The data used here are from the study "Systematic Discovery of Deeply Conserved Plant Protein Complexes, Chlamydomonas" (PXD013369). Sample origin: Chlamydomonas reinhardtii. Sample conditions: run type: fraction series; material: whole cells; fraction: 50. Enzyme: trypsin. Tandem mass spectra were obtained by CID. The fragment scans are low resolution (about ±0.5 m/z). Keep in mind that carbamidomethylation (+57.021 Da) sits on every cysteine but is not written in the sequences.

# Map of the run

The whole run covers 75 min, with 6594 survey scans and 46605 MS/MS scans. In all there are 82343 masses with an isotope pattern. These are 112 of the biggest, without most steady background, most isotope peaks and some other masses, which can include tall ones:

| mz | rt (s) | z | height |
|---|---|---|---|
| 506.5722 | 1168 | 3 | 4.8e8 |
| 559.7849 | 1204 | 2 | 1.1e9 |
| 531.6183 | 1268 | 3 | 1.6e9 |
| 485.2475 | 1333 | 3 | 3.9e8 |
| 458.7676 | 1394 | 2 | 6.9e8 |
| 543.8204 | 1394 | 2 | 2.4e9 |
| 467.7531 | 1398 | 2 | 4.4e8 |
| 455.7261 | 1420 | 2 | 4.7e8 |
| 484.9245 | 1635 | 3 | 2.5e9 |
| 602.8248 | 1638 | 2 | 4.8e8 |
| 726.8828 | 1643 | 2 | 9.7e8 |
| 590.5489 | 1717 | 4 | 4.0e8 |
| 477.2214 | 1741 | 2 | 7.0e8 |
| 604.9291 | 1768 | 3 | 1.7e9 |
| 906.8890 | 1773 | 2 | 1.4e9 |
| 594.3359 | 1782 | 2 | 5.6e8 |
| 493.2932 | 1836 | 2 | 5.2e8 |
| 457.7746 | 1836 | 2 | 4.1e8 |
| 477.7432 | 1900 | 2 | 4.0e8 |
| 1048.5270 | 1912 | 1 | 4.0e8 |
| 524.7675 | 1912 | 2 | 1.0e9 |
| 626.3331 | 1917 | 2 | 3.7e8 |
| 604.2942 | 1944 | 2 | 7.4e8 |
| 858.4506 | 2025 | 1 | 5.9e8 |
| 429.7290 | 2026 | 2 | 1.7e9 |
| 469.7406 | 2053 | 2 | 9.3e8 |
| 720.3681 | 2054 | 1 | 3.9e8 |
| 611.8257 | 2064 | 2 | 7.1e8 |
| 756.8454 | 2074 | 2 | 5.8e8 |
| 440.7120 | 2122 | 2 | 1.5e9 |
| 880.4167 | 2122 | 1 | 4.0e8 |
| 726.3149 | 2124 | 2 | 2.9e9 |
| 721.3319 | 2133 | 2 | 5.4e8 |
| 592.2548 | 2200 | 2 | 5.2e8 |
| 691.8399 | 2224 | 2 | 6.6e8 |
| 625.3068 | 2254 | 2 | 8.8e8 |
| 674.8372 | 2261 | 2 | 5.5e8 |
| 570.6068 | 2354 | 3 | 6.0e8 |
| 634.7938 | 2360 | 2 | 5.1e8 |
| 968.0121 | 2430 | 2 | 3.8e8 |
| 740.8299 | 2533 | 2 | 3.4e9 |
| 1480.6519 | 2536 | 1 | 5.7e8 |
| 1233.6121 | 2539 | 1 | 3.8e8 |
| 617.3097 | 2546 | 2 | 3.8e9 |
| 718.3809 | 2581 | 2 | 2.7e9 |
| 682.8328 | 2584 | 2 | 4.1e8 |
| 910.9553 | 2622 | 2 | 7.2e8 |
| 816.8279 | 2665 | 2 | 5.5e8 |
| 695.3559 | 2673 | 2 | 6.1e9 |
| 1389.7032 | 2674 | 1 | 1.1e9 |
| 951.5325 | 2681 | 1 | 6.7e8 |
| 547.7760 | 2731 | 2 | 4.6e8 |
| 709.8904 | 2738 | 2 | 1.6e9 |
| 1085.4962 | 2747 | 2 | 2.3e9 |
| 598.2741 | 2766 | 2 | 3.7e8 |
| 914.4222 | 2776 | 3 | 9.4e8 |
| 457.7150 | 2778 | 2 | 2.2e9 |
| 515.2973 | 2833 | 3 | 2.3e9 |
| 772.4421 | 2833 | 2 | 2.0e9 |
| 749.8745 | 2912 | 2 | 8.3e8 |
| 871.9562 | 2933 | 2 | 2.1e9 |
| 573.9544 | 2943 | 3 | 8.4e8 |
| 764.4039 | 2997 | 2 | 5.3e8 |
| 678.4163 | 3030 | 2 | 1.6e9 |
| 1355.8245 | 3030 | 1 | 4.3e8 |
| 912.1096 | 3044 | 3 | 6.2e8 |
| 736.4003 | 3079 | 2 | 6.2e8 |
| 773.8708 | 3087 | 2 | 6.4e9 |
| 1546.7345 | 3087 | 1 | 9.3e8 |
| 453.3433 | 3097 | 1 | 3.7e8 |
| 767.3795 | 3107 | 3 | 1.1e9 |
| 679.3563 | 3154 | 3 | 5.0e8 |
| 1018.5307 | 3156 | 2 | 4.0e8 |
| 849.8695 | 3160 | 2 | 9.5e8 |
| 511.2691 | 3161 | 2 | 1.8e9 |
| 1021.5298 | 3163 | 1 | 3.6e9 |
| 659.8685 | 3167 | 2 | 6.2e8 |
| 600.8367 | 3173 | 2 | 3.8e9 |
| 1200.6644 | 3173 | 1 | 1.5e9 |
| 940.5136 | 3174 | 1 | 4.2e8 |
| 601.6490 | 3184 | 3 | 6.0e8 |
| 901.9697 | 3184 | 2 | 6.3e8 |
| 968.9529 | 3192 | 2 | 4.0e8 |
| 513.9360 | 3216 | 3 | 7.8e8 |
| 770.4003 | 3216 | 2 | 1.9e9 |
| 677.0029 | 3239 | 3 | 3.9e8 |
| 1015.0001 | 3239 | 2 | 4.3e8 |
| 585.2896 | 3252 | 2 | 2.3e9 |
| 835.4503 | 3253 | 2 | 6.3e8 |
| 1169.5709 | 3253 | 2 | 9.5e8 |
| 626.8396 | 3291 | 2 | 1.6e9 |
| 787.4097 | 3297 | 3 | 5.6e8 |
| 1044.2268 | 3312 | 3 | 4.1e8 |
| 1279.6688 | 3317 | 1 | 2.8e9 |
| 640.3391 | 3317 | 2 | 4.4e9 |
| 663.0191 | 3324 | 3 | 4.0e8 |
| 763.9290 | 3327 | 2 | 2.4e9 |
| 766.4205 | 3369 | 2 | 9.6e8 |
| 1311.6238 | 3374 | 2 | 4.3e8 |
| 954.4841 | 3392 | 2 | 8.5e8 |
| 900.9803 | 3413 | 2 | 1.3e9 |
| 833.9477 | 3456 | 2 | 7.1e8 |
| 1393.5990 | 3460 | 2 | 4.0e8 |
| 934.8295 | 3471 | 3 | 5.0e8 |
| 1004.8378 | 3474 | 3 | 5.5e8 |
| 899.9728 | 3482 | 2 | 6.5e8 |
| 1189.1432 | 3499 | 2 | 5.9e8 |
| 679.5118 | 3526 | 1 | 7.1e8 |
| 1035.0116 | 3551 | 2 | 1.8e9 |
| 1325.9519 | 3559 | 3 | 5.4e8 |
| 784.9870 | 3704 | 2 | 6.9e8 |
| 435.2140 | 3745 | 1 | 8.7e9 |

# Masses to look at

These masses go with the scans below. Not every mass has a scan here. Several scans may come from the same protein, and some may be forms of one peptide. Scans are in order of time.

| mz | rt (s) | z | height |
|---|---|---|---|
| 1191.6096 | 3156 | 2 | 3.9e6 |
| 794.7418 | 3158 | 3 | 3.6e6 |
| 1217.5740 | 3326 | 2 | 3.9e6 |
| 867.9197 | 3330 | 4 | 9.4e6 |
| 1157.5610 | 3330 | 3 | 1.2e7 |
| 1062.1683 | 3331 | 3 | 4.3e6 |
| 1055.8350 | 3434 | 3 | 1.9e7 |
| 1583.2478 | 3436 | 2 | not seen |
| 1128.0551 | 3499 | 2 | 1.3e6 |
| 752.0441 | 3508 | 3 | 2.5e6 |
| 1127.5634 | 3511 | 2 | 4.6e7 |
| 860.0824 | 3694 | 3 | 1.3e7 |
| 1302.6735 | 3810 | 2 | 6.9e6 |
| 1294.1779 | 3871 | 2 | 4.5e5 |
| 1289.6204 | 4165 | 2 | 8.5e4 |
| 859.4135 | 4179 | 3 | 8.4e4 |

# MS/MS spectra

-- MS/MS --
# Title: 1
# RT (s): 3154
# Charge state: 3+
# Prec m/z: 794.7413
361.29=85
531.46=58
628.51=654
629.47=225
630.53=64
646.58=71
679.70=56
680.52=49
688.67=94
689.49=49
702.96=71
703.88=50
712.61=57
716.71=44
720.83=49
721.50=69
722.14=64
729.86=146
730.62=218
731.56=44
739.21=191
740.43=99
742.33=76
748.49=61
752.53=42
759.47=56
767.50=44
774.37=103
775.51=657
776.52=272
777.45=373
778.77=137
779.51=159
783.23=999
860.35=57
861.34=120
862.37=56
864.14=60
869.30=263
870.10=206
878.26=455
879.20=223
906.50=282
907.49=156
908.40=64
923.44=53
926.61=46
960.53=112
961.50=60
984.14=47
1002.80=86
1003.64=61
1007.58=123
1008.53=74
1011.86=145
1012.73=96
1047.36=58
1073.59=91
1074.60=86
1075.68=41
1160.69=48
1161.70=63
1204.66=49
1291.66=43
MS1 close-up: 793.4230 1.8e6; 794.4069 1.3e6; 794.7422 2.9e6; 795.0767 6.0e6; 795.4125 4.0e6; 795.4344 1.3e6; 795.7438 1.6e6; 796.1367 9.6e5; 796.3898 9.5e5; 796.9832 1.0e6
Peak labels: 361.29 [y3 +ADR] | 531.46 [y5 +GI] | 628.51 [y6 +P] | 775.51 [y7 +F] | 906.50 [y8 +M] | 1007.58 [y9 +T] | 748.49 [b6] | 960.53 [b8 +IV] | 1073.59 [b9 +L] | 1160.69 [b10 +S] | 688.67 [b13^2+ +GGT] | 739.21 [b14^2+ +T] | 878.26 [b16^2+ +MF] | 926.61 [b17^2+ +P] | 1011.86 [b19^2+ +GI] | 1204.66 [y12-H2O] | 1291.66 [y13-H2O] | 729.86 [b14-H2O^2+] | 1002.80 [b19-H2O^2+] | 629.47 [y6 M+1] | 776.52 [y7 M+1] | 907.49 [y8 M+1] | 961.50 [b8 M+1] | 1008.53 [y9 M+1]
Best match: KDLYNNIVLSGGTTMFPGIADR (confident, 99%)
Source protein: Actin (P53498)

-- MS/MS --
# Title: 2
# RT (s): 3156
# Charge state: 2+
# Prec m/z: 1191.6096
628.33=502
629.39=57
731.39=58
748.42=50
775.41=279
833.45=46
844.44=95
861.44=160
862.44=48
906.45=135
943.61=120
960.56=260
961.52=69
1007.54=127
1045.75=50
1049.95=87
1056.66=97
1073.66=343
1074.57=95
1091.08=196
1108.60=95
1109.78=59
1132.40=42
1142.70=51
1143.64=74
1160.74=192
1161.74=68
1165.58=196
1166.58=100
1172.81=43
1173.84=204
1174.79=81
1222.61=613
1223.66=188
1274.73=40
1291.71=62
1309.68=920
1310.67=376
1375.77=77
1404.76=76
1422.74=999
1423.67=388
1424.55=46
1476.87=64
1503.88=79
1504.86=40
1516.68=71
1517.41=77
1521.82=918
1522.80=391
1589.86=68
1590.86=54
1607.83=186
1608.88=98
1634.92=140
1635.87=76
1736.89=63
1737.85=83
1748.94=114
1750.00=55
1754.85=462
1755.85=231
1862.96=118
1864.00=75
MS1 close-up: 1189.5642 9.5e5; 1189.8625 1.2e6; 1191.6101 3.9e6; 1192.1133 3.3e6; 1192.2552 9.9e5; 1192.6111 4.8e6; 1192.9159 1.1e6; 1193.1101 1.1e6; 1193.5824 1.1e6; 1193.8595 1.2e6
Same neutral mass as scan 1, in a different charge state and at about the same time. Shared peaks include scan 1's b6, b8, b9, b10, y6, y7, y8 and y9.
Peak labels: 628.33 [y6] | 775.41 [y7 +F] | 906.45 [y8 +M] | 1007.54 [y9 +T] | 1108.60 [y10 +T] | 1165.58 [y11 +G] | 1222.61 [y12 +G] | 1309.68 [y13 +S] | 1422.74 [y14 +L] | 1521.82 [y15 +V] | 1634.92 [y16 +I] | 1748.94 [y17 +N] | 1862.96 [y18 +N] | 748.42 [b6] | 861.44 [b7 +I] | 960.56 [b8 +V] | 1073.66 [b9 +L] | 1160.74 [b10 +S] | 1274.73 [b12 +GG] | 1375.77 [b13 +T] | 1476.87 [b14 +T] | 1607.83 [b15 +M] | 1754.85 [b16 +F] | 1291.71 [y13-H2O] | 1404.76 [y14-H2O] | 1503.88 [y15-H2O] | 731.39 [b6-NH3] | 844.44 [b7-NH3] | 943.61 [b8-NH3] | 1056.66 [b9-NH3] | 1142.70 [b10-H2O] | 1143.64 [b10-NH3] | 1589.86 [b15-H2O] | 1736.89 [b16-H2O] | 1737.85 [b16-NH3] | 833.45 [a7] | 1045.75 [a9] | 629.39 [y6 M+1] | 862.44 [b7 M+1] | 961.52 [b8 M+1] | 1074.57 [b9 M+1] | 1109.78 [y10 M+1] | 1161.74 [b10 M+1] | 1166.58 [y11 M+1] | 1223.66 [y12 M+1] | 1310.67 [y13 M+1] | 1423.67 [y14 M+1] | 1522.80 [y15 M+1] | 1608.88 [b15 M+1] | 1635.87 [y16 M+1] | 1750.00 [y17 M+1] | 1755.85 [b16 M+1] | 1864.00 [y18 M+1]
Best match: KDLYNNIVLSGGTTMFPGIADR (confident, 99%)
Source protein: Actin (P53498)

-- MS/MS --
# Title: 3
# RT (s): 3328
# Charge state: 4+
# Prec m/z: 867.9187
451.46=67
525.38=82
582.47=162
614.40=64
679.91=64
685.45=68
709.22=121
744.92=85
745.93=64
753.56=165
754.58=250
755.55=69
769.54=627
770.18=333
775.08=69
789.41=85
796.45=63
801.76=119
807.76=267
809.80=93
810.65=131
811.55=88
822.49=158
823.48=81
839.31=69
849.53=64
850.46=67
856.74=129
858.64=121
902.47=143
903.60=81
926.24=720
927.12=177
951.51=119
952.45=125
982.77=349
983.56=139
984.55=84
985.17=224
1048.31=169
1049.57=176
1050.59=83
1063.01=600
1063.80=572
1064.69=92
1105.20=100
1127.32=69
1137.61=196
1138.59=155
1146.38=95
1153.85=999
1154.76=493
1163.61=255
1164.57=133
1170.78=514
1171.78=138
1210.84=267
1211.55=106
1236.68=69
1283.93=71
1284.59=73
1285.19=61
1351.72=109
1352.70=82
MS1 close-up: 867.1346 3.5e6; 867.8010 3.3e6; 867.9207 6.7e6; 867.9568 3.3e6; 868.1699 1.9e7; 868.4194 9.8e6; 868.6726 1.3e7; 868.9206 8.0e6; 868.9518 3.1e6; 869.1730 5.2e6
Peak labels: 926.24 [y17^2+] | 982.77 [y18^2+ +I] | 1048.31 [y19^2+ +M] | 1105.20 [y20^2+ +N] | 1153.85 [y21^2+ +P] | 769.54 [y21^3+] | 1210.84 [y22^2+ +N] | 807.76 [y22^3+] | 1284.59 [y23^2+ +F] | 856.74 [y23^3+] | 789.41 [b6] | 902.47 [b7 +L] | 1049.57 [b8 +F] | 525.38 [b8^2+] | 1163.61 [b9 +N] | 582.47 [b9^2+] | 753.56 [b12^2+ +PNM] | 822.49 [y7-H2O] | 823.48 [y7-H2O M+1] | 903.60 [b7 M+1] | 1050.59 [b8 M+1] | 1164.57 [b9 M+1]
Best match: FRCPEVLFNPNMIGMEAVGIHDTTFNSIMK (fairly confident, 90%)
Source protein: Actin (P53498)

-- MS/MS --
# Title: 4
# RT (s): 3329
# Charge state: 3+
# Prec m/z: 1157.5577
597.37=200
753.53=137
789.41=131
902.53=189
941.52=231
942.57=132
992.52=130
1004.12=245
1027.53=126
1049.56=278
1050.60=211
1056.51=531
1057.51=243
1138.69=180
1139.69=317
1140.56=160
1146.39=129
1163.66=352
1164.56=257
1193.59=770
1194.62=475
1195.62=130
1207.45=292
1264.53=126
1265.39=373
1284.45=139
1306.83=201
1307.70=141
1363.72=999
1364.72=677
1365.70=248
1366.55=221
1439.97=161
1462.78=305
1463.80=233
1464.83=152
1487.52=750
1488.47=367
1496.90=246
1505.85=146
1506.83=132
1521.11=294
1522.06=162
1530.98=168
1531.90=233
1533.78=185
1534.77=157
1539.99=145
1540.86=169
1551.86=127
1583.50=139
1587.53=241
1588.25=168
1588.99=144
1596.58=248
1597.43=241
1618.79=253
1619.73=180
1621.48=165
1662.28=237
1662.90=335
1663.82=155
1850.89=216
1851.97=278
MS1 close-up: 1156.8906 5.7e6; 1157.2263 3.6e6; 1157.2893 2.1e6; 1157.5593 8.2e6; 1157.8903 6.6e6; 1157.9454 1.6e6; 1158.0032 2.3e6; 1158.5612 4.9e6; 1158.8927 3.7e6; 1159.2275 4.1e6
Peak labels: 941.52 [y8] | 1056.51 [y9 +D] | 1193.59 [y10 +H] | 597.37 [y10^2+] | 1363.72 [y12 +GI] | 1462.78 [y13 +V] | 1533.78 [y14 +A] | 1662.90 [y15 +E] | 1850.89 [y17 +GM] | 1284.45 [y23^2+] | 1583.50 [y28^2+] | 789.41 [b6] | 902.53 [b7 +L] | 1049.56 [b8 +F] | 1163.66 [b9 +N] | 1505.85 [b12 +PNM] | 753.53 [b12^2+] | 1618.79 [b13 +I] | 1004.12 [b17^2+] | 1138.69 [b20^2+ +VGI] | 1207.45 [b21^2+ +H] | 1264.53 [b22^2+ +D] | 1539.99 [b27^2+] | 1596.58 [b28^2+ +I] | 1662.28 [b29^2+ +M] | 1487.52 [b26-H2O^2+] | 1530.98 [b27-H2O^2+] | 1587.53 [b28-H2O^2+] | 942.57 [y8 M+1] | 1050.60 [b8 M+1] | 1057.51 [y9 M+1] | 1164.56 [b9 M+1] | 1194.62 [y10 M+1] | 1364.72 [y12 M+1] | 1463.80 [y13 M+1] | 1506.83 [b12 M+1] | 1534.77 [y14 M+1] | 1619.73 [b13 M+1] | 1663.82 [y15 M+1] | 1851.97 [y17 M+1]
Best match: FRCPEVLFNPNMIGMEAVGIHDTTFNSIMK picked at isotope +2 (fairly confident, 90%); alternatively FRCPEVLFNPNMIGMEAVGIHDTTFN(+0.98)SIMK picked at isotope +1 (doubtful, 5%)
Source protein: Actin (P53498)

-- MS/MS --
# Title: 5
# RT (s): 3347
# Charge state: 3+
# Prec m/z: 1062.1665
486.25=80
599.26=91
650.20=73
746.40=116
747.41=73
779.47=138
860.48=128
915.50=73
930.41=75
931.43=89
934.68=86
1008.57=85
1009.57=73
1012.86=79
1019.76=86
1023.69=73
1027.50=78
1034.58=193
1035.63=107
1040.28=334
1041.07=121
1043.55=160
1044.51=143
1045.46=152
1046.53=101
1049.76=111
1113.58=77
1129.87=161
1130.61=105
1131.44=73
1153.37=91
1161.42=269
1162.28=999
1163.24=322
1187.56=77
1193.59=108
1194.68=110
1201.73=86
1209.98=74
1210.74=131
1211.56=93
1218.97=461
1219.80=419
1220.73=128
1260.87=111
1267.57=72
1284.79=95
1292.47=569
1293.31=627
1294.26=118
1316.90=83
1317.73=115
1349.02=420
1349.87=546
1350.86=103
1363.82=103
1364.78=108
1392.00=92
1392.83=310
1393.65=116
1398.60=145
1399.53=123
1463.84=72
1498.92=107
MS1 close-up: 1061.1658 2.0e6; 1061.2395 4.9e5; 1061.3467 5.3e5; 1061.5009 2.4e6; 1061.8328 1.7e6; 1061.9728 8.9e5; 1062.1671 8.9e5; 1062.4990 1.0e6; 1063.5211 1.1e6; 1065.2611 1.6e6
Peak labels: 1193.59 [y10] | 1363.82 [y12 +GI] | 1113.58 [y20^2+] | 1162.28 [y21^2+ +P] | 1218.97 [y22^2+ +N] | 1292.47 [y23^2+ +F] | 1349.02 [y24^2+ +L] | 1398.60 [y25^2+ +V] | 1008.57 [y27^3+ +PE] | 486.25 [b4] | 599.26 [b5 +L] | 746.40 [b6 +F] | 860.48 [b7 +N] | 747.41 [b6 M+1] | 1364.78 [y12 M+1]
Best match: CPEVLFNPN(+0.98)M(+15.99)IGMEAVGIHDTTFNSIMK picked at isotope +2 (tentative, 45%); alternatively CPEVLFNPNM(+15.99)IGMEAVGIHDTTFN(+0.98)SIMK picked at isotope +2 (doubtful, 20%)
Source protein: Actin (P53498), if the peptide is right

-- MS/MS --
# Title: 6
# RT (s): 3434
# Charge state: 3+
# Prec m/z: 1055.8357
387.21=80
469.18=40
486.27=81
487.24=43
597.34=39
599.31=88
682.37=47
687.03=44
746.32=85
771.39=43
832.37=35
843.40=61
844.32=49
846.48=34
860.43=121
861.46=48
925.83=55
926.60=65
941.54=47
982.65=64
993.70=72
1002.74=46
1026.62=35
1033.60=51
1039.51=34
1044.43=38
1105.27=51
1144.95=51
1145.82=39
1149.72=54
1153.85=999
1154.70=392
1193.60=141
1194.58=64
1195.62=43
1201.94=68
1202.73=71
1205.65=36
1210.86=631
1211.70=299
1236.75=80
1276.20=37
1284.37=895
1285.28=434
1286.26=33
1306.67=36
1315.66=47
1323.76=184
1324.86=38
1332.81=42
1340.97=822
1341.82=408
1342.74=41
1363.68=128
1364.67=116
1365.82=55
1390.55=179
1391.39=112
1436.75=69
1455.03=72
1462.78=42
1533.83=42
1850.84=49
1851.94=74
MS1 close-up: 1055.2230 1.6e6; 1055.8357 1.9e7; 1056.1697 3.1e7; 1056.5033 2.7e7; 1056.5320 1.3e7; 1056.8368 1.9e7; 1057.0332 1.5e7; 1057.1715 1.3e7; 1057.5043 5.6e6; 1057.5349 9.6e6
Relative to scan 3, this peptide measures about 303.16 Da lighter. The peaks in common include that scan's y18^2+, y20^2+, y21^2+, y22^2+ and y23^2+. Moved by the same mass: scan 3's b6 to 486.27 (b4 here), b7 to 599.31 (b5 here), b8 to 746.32 (b6 here), b9 to 860.43 (b7 here).
Peak labels: 941.54 [y8] | 1193.60 [y10 +HD] | 597.34 [y10^2+] | 1306.67 [y11 +I] | 1363.68 [y12 +G] | 682.37 [y12^2+] | 1462.78 [y13 +V] | 1533.83 [y14 +A] | 1850.84 [y17 +GME] | 982.65 [y18^2+ +I] | 1105.27 [y20^2+ +NM] | 1153.85 [y21^2+ +P] | 1210.86 [y22^2+ +N] | 1284.37 [y23^2+ +F] | 1340.97 [y24^2+ +L] | 1390.55 [y25^2+ +V] | 1455.03 [y26^2+ +E] | 387.21 [b3 +CPE] | 486.27 [b4 +V] | 599.31 [b5 +L] | 746.32 [b6 +F] | 860.43 [b7 +N] | 1315.66 [b11] | 861.46 [b7 M+1] | 1194.58 [y10 M+1] | 1364.67 [y12 M+1]
Best match: CPEVLFNPNMIGMEAVGIHDTTFNSIMK (confident, 99%)
Source protein: Actin (P53498)

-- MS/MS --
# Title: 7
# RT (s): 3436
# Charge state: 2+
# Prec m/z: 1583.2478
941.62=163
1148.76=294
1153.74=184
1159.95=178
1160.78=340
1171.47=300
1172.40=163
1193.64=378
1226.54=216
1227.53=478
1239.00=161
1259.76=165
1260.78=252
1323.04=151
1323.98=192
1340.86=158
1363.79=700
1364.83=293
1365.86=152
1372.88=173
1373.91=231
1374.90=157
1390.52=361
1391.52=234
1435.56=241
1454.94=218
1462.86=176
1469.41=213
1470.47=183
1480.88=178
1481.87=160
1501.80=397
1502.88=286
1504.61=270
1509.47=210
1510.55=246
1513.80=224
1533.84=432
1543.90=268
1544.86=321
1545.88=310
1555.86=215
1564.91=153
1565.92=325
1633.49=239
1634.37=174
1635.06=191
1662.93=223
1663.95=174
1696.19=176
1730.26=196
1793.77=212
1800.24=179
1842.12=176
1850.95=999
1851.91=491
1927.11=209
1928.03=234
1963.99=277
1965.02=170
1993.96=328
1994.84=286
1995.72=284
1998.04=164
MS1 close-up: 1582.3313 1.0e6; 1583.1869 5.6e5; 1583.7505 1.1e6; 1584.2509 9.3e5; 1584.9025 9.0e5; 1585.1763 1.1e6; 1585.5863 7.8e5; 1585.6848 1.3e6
The same neutral mass as scan 6, at another charge and at about the same time. Recurring here: that scan's y12, y13, y14, y17, y21^2+, y24^2+, y25^2+ and y26^2+.
Peak labels: 941.62 [y8] | 1193.64 [y10 +HD] | 1363.79 [y12 +GI] | 1462.86 [y13 +V] | 1533.84 [y14 +A] | 1662.93 [y15 +E] | 1793.77 [y16 +M] | 1850.95 [y17 +G] | 1963.99 [y18 +I] | 1153.74 [y21^2+ +PNM] | 1340.86 [y24^2+ +LFN] | 1390.52 [y25^2+ +V] | 1454.94 [y26^2+ +E] | 1364.83 [y12 M+1] | 1663.95 [y15 M+1] | 1851.91 [y17 M+1] | 1965.02 [y18 M+1]
Best match: CPEVLFNPNMIGMEAVGIHDTTFNSIMK (confident, 99%)
Source protein: Actin (P53498)

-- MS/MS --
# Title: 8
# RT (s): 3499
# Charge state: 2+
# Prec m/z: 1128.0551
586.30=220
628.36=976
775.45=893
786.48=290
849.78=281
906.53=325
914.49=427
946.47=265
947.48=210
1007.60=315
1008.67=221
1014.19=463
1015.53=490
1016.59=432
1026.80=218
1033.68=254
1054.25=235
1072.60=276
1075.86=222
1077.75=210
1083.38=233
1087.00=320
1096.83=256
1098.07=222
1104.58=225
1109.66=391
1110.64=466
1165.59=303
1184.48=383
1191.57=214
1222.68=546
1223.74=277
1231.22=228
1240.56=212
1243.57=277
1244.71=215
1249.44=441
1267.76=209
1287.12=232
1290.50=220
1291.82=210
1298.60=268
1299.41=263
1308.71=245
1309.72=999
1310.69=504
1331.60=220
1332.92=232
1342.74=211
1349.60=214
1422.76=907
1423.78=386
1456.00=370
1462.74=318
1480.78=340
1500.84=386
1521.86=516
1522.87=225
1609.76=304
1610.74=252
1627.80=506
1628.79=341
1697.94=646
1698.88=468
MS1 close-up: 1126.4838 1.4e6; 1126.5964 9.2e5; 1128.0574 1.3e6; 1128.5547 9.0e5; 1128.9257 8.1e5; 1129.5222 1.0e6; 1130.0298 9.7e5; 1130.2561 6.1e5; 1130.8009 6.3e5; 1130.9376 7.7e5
Against scan 1, the neutral mass is about 127.11 Da lighter. Shared peaks include that scan's y6, y7, y8 and y9. Moved by the same mass: scan 1's b9 to 946.47 (b8 here), b10 to 1033.68 (b9 here).
Peak labels: 628.36 [y6] | 775.45 [y7 +F] | 906.53 [y8 +M] | 1007.60 [y9 +T] | 1165.59 [y11 +GT] | 1222.68 [y12 +G] | 1309.72 [y13 +S] | 1422.76 [y14 +L] | 1521.86 [y15 +V] | 1014.19 [y19^2+] | 946.47 [b8] | 1033.68 [b9 +S] | 1349.60 [b13] | 1480.78 [b14 +M] | 1627.80 [b15 +F] | 1015.53 [b9-H2O] | 1072.60 [b10-H2O] | 1462.74 [b14-H2O] | 1008.67 [y9 M+1] | 1223.74 [y12 M+1] | 1310.69 [y13 M+1] | 1423.78 [y14 M+1] | 1522.87 [y15 M+1] | 1628.79 [b15 M+1]
Best match: DLYN(+0.98)NIVLSGGTTMFPGIADR (tentative, 55%); alternatively DLYNN(+0.98)IVLSGGTTMFPGIADR (tentative, 40%)
Source protein: Actin (P53498)

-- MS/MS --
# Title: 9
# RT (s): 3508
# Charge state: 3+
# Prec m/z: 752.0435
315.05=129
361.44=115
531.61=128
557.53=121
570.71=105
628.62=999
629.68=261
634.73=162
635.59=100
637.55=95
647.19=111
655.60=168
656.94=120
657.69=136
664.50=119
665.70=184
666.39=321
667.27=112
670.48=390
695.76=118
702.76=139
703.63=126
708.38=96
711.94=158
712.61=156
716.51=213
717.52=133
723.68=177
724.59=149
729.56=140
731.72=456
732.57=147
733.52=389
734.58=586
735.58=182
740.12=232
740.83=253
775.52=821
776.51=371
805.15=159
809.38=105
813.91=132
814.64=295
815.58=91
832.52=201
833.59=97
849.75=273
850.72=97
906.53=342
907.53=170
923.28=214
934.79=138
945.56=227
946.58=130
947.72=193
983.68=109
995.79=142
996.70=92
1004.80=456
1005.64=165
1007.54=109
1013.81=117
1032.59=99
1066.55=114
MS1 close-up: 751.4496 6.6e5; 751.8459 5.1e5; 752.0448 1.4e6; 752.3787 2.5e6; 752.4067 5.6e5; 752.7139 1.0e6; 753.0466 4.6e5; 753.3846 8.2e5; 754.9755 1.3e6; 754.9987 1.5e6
Compared with scan 1, this peptide measures about 128.09 Da lighter. The peaks in common include that scan's y6, y7, y8 and y9. Shifted by that mass, divided by the ion's charge: scan 1's b8 to 832.52 (b7 here), b9 to 945.56 (b8 here), b10 to 1032.59 (b9 here), b16^2+ to 813.91 (b15^2+ here), b19^2+ to 947.72 (b18^2+ here).
Peak labels: 628.62 [y6] | 775.52 [y7 +F] | 906.53 [y8 +M] | 1007.54 [y9 +T] | 655.60 [y13^2+] | 711.94 [y14^2+ +L] | 1013.81 [y19^2+] | 733.52 [b6] | 832.52 [b7 +V] | 945.56 [b8 +L] | 1032.59 [b9 +S] | 813.91 [b15^2+] | 947.72 [b18^2+ +PGI] | 731.72 [b14-H2O^2+] | 805.15 [b15-H2O^2+] | 629.68 [y6 M+1] | 776.51 [y7 M+1] | 833.59 [b7 M+1] | 907.53 [y8 M+1] | 946.58 [b8 M+1]
Best match: DLYNNIVLSGGTTMFPGIADR (confident, 99%)
Source protein: Actin (P53498)

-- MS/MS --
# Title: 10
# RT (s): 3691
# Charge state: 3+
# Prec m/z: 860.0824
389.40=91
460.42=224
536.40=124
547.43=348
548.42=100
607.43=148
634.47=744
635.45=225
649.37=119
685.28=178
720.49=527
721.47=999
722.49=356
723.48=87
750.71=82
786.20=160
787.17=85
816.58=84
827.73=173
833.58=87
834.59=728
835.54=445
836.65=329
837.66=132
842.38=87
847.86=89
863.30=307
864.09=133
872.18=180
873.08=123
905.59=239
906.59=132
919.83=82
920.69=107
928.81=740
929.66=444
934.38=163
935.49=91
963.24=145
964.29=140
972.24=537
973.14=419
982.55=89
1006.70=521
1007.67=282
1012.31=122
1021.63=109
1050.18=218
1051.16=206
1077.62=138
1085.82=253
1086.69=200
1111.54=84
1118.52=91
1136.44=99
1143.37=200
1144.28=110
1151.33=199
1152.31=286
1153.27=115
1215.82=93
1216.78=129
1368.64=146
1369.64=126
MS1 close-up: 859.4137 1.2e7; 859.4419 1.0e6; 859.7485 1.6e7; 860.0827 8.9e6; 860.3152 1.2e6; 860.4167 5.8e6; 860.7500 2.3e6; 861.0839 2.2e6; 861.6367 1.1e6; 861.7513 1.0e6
Peak labels: 389.40 [y3 +LEK] | 460.42 [y4 +A] | 547.43 [y5 +S] | 634.47 [y6 +S] | 721.47 [y7 +S] | 834.59 [y8 +L] | 905.59 [y9 +A] | 1006.70 [y10 +T] | 1077.62 [y11 +A] | 1152.31 [y21^2+] | 536.40 [b4] | 607.43 [b5 +A] | 720.49 [b6 +L] | 982.55 [b8 +DF] | 1111.54 [b9 +E] | 1368.64 [b11 +QE] | 685.28 [b11^2+] | 750.71 [b12^2+ +M] | 786.20 [b13^2+ +A] | 972.24 [b17^2+] | 1151.33 [b21^2+] | 1215.82 [b22^2+ +E] | 816.58 [y8-H2O] | 827.73 [b14-H2O^2+] | 963.24 [b17-H2O^2+] | 1050.18 [b19-H2O^2+] | 1085.82 [b20-H2O^2+] | 928.81 [b16^2+ or y17^2+] | 548.42 [y5 M+1] | 635.45 [y6 M+1] | 722.49 [y7 M+1] | 906.59 [y9 M+1] | 1007.67 [y10 M+1] | 1369.64 [b11 M+1]
Best match: LCYVALDFEQEMATALSSSALEK picked at isotope +2 (leaning, 80%); alternatively LCYVALDFEQ(+0.98)EMATALSSSALEK picked at isotope +1 (doubtful, 20%)
Source protein: Actin (P53498)

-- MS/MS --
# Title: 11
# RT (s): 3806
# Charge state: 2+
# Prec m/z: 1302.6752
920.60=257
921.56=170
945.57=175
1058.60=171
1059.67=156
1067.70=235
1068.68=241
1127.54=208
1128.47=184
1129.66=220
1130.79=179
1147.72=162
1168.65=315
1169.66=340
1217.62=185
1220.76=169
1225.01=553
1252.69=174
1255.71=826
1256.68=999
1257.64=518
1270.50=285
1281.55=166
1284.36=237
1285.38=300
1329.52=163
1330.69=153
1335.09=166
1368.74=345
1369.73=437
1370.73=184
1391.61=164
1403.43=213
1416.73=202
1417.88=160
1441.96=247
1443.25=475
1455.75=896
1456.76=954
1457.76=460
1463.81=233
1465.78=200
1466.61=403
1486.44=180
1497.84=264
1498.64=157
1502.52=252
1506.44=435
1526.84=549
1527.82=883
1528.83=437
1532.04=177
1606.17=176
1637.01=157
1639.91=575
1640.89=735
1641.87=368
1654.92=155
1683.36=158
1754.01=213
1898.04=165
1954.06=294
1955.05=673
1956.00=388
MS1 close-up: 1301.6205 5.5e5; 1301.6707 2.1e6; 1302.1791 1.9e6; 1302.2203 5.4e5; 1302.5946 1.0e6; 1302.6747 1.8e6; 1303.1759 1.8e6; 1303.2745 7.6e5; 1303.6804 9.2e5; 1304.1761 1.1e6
Peak labels: 920.60 [y7] | 1067.70 [y8 +F] | 1168.65 [y9 +T] | 1255.71 [y10 +S] | 1368.74 [y11 +L] | 1455.75 [y12 +S] | 1526.84 [y13 +A] | 1639.91 [y14 +L] | 1954.06 [y18] | 1147.72 [b11] | 945.57 [b9-H2O] | 1058.60 [b10-H2O] | 1129.66 [b11-H2O] | 1416.73 [b14-H2O] | 1654.92 [a16] | 921.56 [y7 M+1] | 1130.79 [b11-H2O M+1] | 1417.88 [b14-H2O M+1] | 1456.76 [y12 M+1]
Best match: YSVWIGGSILASLSTFQQM(+15.99)WIAK picked at isotope +2 (doubtful, 35%); alternatively YSVWIGGSILASLSTFQQ(+0.98)M(+15.99)WIAK picked at isotope +1 (doubtful, 25%); alternatively YSVWIGGSILASLSTFQ(+0.98)QM(+15.99)WIAK picked at isotope +1 (doubtful, 25%)
Source protein: Actin (P53498)

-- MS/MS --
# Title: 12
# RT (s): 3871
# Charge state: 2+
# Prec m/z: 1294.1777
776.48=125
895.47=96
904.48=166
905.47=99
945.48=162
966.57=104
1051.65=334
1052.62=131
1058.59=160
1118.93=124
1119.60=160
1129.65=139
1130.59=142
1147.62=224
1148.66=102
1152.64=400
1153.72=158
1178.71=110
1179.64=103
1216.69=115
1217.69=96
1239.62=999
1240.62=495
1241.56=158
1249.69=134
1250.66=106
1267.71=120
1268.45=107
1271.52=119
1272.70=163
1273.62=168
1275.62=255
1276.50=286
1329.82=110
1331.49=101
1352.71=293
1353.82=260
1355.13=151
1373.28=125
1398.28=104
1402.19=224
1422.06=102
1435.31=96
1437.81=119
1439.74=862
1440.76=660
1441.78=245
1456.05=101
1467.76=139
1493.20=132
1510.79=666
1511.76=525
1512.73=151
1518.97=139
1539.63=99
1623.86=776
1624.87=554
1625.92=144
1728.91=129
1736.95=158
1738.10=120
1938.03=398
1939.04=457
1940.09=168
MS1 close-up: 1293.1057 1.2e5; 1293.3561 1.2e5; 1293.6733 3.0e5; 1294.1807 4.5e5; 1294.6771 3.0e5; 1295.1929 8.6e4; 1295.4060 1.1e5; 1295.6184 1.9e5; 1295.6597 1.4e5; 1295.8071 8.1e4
Peak labels: 776.48 [y6] | 904.48 [y7 +Q] | 1051.65 [y8 +F] | 1152.64 [y9 +T] | 1239.62 [y10 +S] | 1352.71 [y11 +L] | 1439.74 [y12 +S] | 1510.79 [y13 +A] | 1623.86 [y14 +L] | 1736.95 [y15 +I] | 1938.03 [y18 +GGS] | 1147.62 [b11] | 945.48 [b9-H2O] | 1058.59 [b10-H2O] | 1129.65 [b11-H2O] | 1216.69 [b12-H2O] | 1329.82 [b13-H2O] | 905.47 [y7 M+1] | 1052.62 [y8 M+1] | 1148.66 [b11 M+1] | 1153.72 [y9 M+1] | 1217.69 [b12-H2O M+1] | 1240.62 [y10 M+1] | 1353.82 [y11 M+1] | 1440.76 [y12 M+1] | 1511.76 [y13 M+1] | 1624.87 [y14 M+1] | 1738.10 [y15 M+1]
Best match: YSVWIGGSILASLSTFQQMWIAK picked at isotope +1 (confident, 99%)
Source protein: Actin (P53498)

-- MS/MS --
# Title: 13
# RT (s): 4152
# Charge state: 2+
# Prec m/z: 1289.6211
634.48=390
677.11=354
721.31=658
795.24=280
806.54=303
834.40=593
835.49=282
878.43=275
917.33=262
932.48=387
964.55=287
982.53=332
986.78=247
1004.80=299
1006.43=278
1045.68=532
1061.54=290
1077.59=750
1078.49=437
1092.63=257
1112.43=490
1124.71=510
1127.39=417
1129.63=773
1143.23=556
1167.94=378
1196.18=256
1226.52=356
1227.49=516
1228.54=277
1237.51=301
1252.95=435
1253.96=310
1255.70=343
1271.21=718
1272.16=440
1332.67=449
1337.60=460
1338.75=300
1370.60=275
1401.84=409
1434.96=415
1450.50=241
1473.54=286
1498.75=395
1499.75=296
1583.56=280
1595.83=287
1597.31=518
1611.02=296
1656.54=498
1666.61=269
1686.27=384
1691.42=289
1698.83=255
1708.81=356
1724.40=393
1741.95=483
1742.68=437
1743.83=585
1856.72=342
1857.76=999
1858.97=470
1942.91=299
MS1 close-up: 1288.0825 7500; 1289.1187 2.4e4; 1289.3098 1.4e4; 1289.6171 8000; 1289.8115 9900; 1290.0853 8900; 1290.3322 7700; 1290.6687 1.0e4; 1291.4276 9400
Peak labels: 634.48 [y6] | 721.31 [y7 +S] | 834.40 [y8 +L] | 1006.43 [y10 +TA] | 1077.59 [y11 +A] | 1337.60 [y13 +EM] | 1741.95 [y16 +FEQ] | 1856.72 [y17 +D] | 982.53 [b8] | 1742.68 [b15] | 1942.91 [b17 +LS] | 1061.54 [y20-H2O^2+] | 964.55 [b8-H2O] | 1078.49 [y11 M+1] | 1338.75 [y13 M+1] | 1743.83 [b15 M+1]
Best match: LCYVALDFEQEMATALSSSALEK picked at isotope +2 (fairly confident, 90%)
Source protein: Actin (P53498)

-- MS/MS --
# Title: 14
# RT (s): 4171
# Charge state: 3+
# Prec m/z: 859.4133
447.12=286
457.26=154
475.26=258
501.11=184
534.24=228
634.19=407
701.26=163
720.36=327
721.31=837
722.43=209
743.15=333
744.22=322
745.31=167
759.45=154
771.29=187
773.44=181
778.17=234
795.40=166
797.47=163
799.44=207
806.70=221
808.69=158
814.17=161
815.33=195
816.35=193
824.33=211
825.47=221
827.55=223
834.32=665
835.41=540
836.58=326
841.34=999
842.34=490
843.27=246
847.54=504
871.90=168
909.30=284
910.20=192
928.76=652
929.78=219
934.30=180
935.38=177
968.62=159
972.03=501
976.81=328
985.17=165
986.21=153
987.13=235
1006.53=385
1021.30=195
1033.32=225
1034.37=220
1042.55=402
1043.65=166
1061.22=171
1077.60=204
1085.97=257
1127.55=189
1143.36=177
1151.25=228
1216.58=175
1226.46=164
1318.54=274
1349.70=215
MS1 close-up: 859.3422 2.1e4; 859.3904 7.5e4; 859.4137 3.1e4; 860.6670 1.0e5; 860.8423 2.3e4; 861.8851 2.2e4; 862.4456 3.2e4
Peak labels: 634.19 [y6] | 721.31 [y7 +S] | 834.32 [y8 +L] | 1006.53 [y10 +TA] | 1077.60 [y11 +A] | 1021.30 [y19^2+] | 720.36 [b6] | 972.03 [b17^2+] | 1151.25 [b21^2+] | 827.55 [b14-H2O^2+] | 871.90 [b15^2+ or y16^2+] | 928.76 [y17^2+ or b16^2+] | 722.43 [y7 M+1]
Best match: LCYVALDFEQEMATALSSSALEK (fairly confident, 90%)
Source protein: Actin (P53498)

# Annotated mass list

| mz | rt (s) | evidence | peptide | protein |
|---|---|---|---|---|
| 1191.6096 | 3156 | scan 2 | KDLYNNIVLSGGTTMFPGIADR | Actin (P53498) |
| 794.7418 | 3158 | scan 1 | KDLYNNIVLSGGTTMFPGIADR | Actin (P53498) |
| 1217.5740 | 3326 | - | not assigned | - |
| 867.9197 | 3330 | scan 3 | FRCPEVLFNPNMIGMEAVGIHDTTFNSIMK | Actin (P53498) |
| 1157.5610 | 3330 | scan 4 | FRCPEVLFNPNMIGMEAVGIHDTTFNSIMK picked at isotope +2 | Actin (P53498) |
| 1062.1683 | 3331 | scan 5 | CPEVLFNPN(+0.98)M(+15.99)IGMEAVGIHDTTFNSIMK picked at isotope +2 (only a guess) | Actin (P53498), if the peptide is right |
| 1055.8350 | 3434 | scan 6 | CPEVLFNPNMIGMEAVGIHDTTFNSIMK | Actin (P53498) |
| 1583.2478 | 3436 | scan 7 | CPEVLFNPNMIGMEAVGIHDTTFNSIMK | Actin (P53498) |
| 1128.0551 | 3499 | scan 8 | DLYN(+0.98)NIVLSGGTTMFPGIADR (site uncertain) | Actin (P53498) |
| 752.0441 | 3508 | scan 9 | DLYNNIVLSGGTTMFPGIADR | Actin (P53498) |
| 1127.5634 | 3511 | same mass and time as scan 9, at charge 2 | DLYNNIVLSGGTTMFPGIADR | Actin (P53498) |
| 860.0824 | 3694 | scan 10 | LCYVALDFEQEMATALSSSALEK picked at isotope +2 (uncertain) | Actin (P53498) |
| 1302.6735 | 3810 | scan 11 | YSVWIGGSILASLSTFQQM(+15.99)WIAK picked at isotope +2 (uncertain) | Actin (P53498) |
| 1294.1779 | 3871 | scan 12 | YSVWIGGSILASLSTFQQMWIAK picked at isotope +1 | Actin (P53498) |
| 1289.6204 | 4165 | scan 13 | LCYVALDFEQEMATALSSSALEK picked at isotope +2 | Actin (P53498) |
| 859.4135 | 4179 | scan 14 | LCYVALDFEQEMATALSSSALEK | Actin (P53498) |

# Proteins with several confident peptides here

- Scans 1, 2, 3, 4, 6, 7, 8, 9, 10, 11, 12, 13 and 14: 6 peptides of Actin (P53498). These scans cover residues 218-240, 257-286, 293-314 and 339-361 of its 377 residues. Scan 5 may belong here too.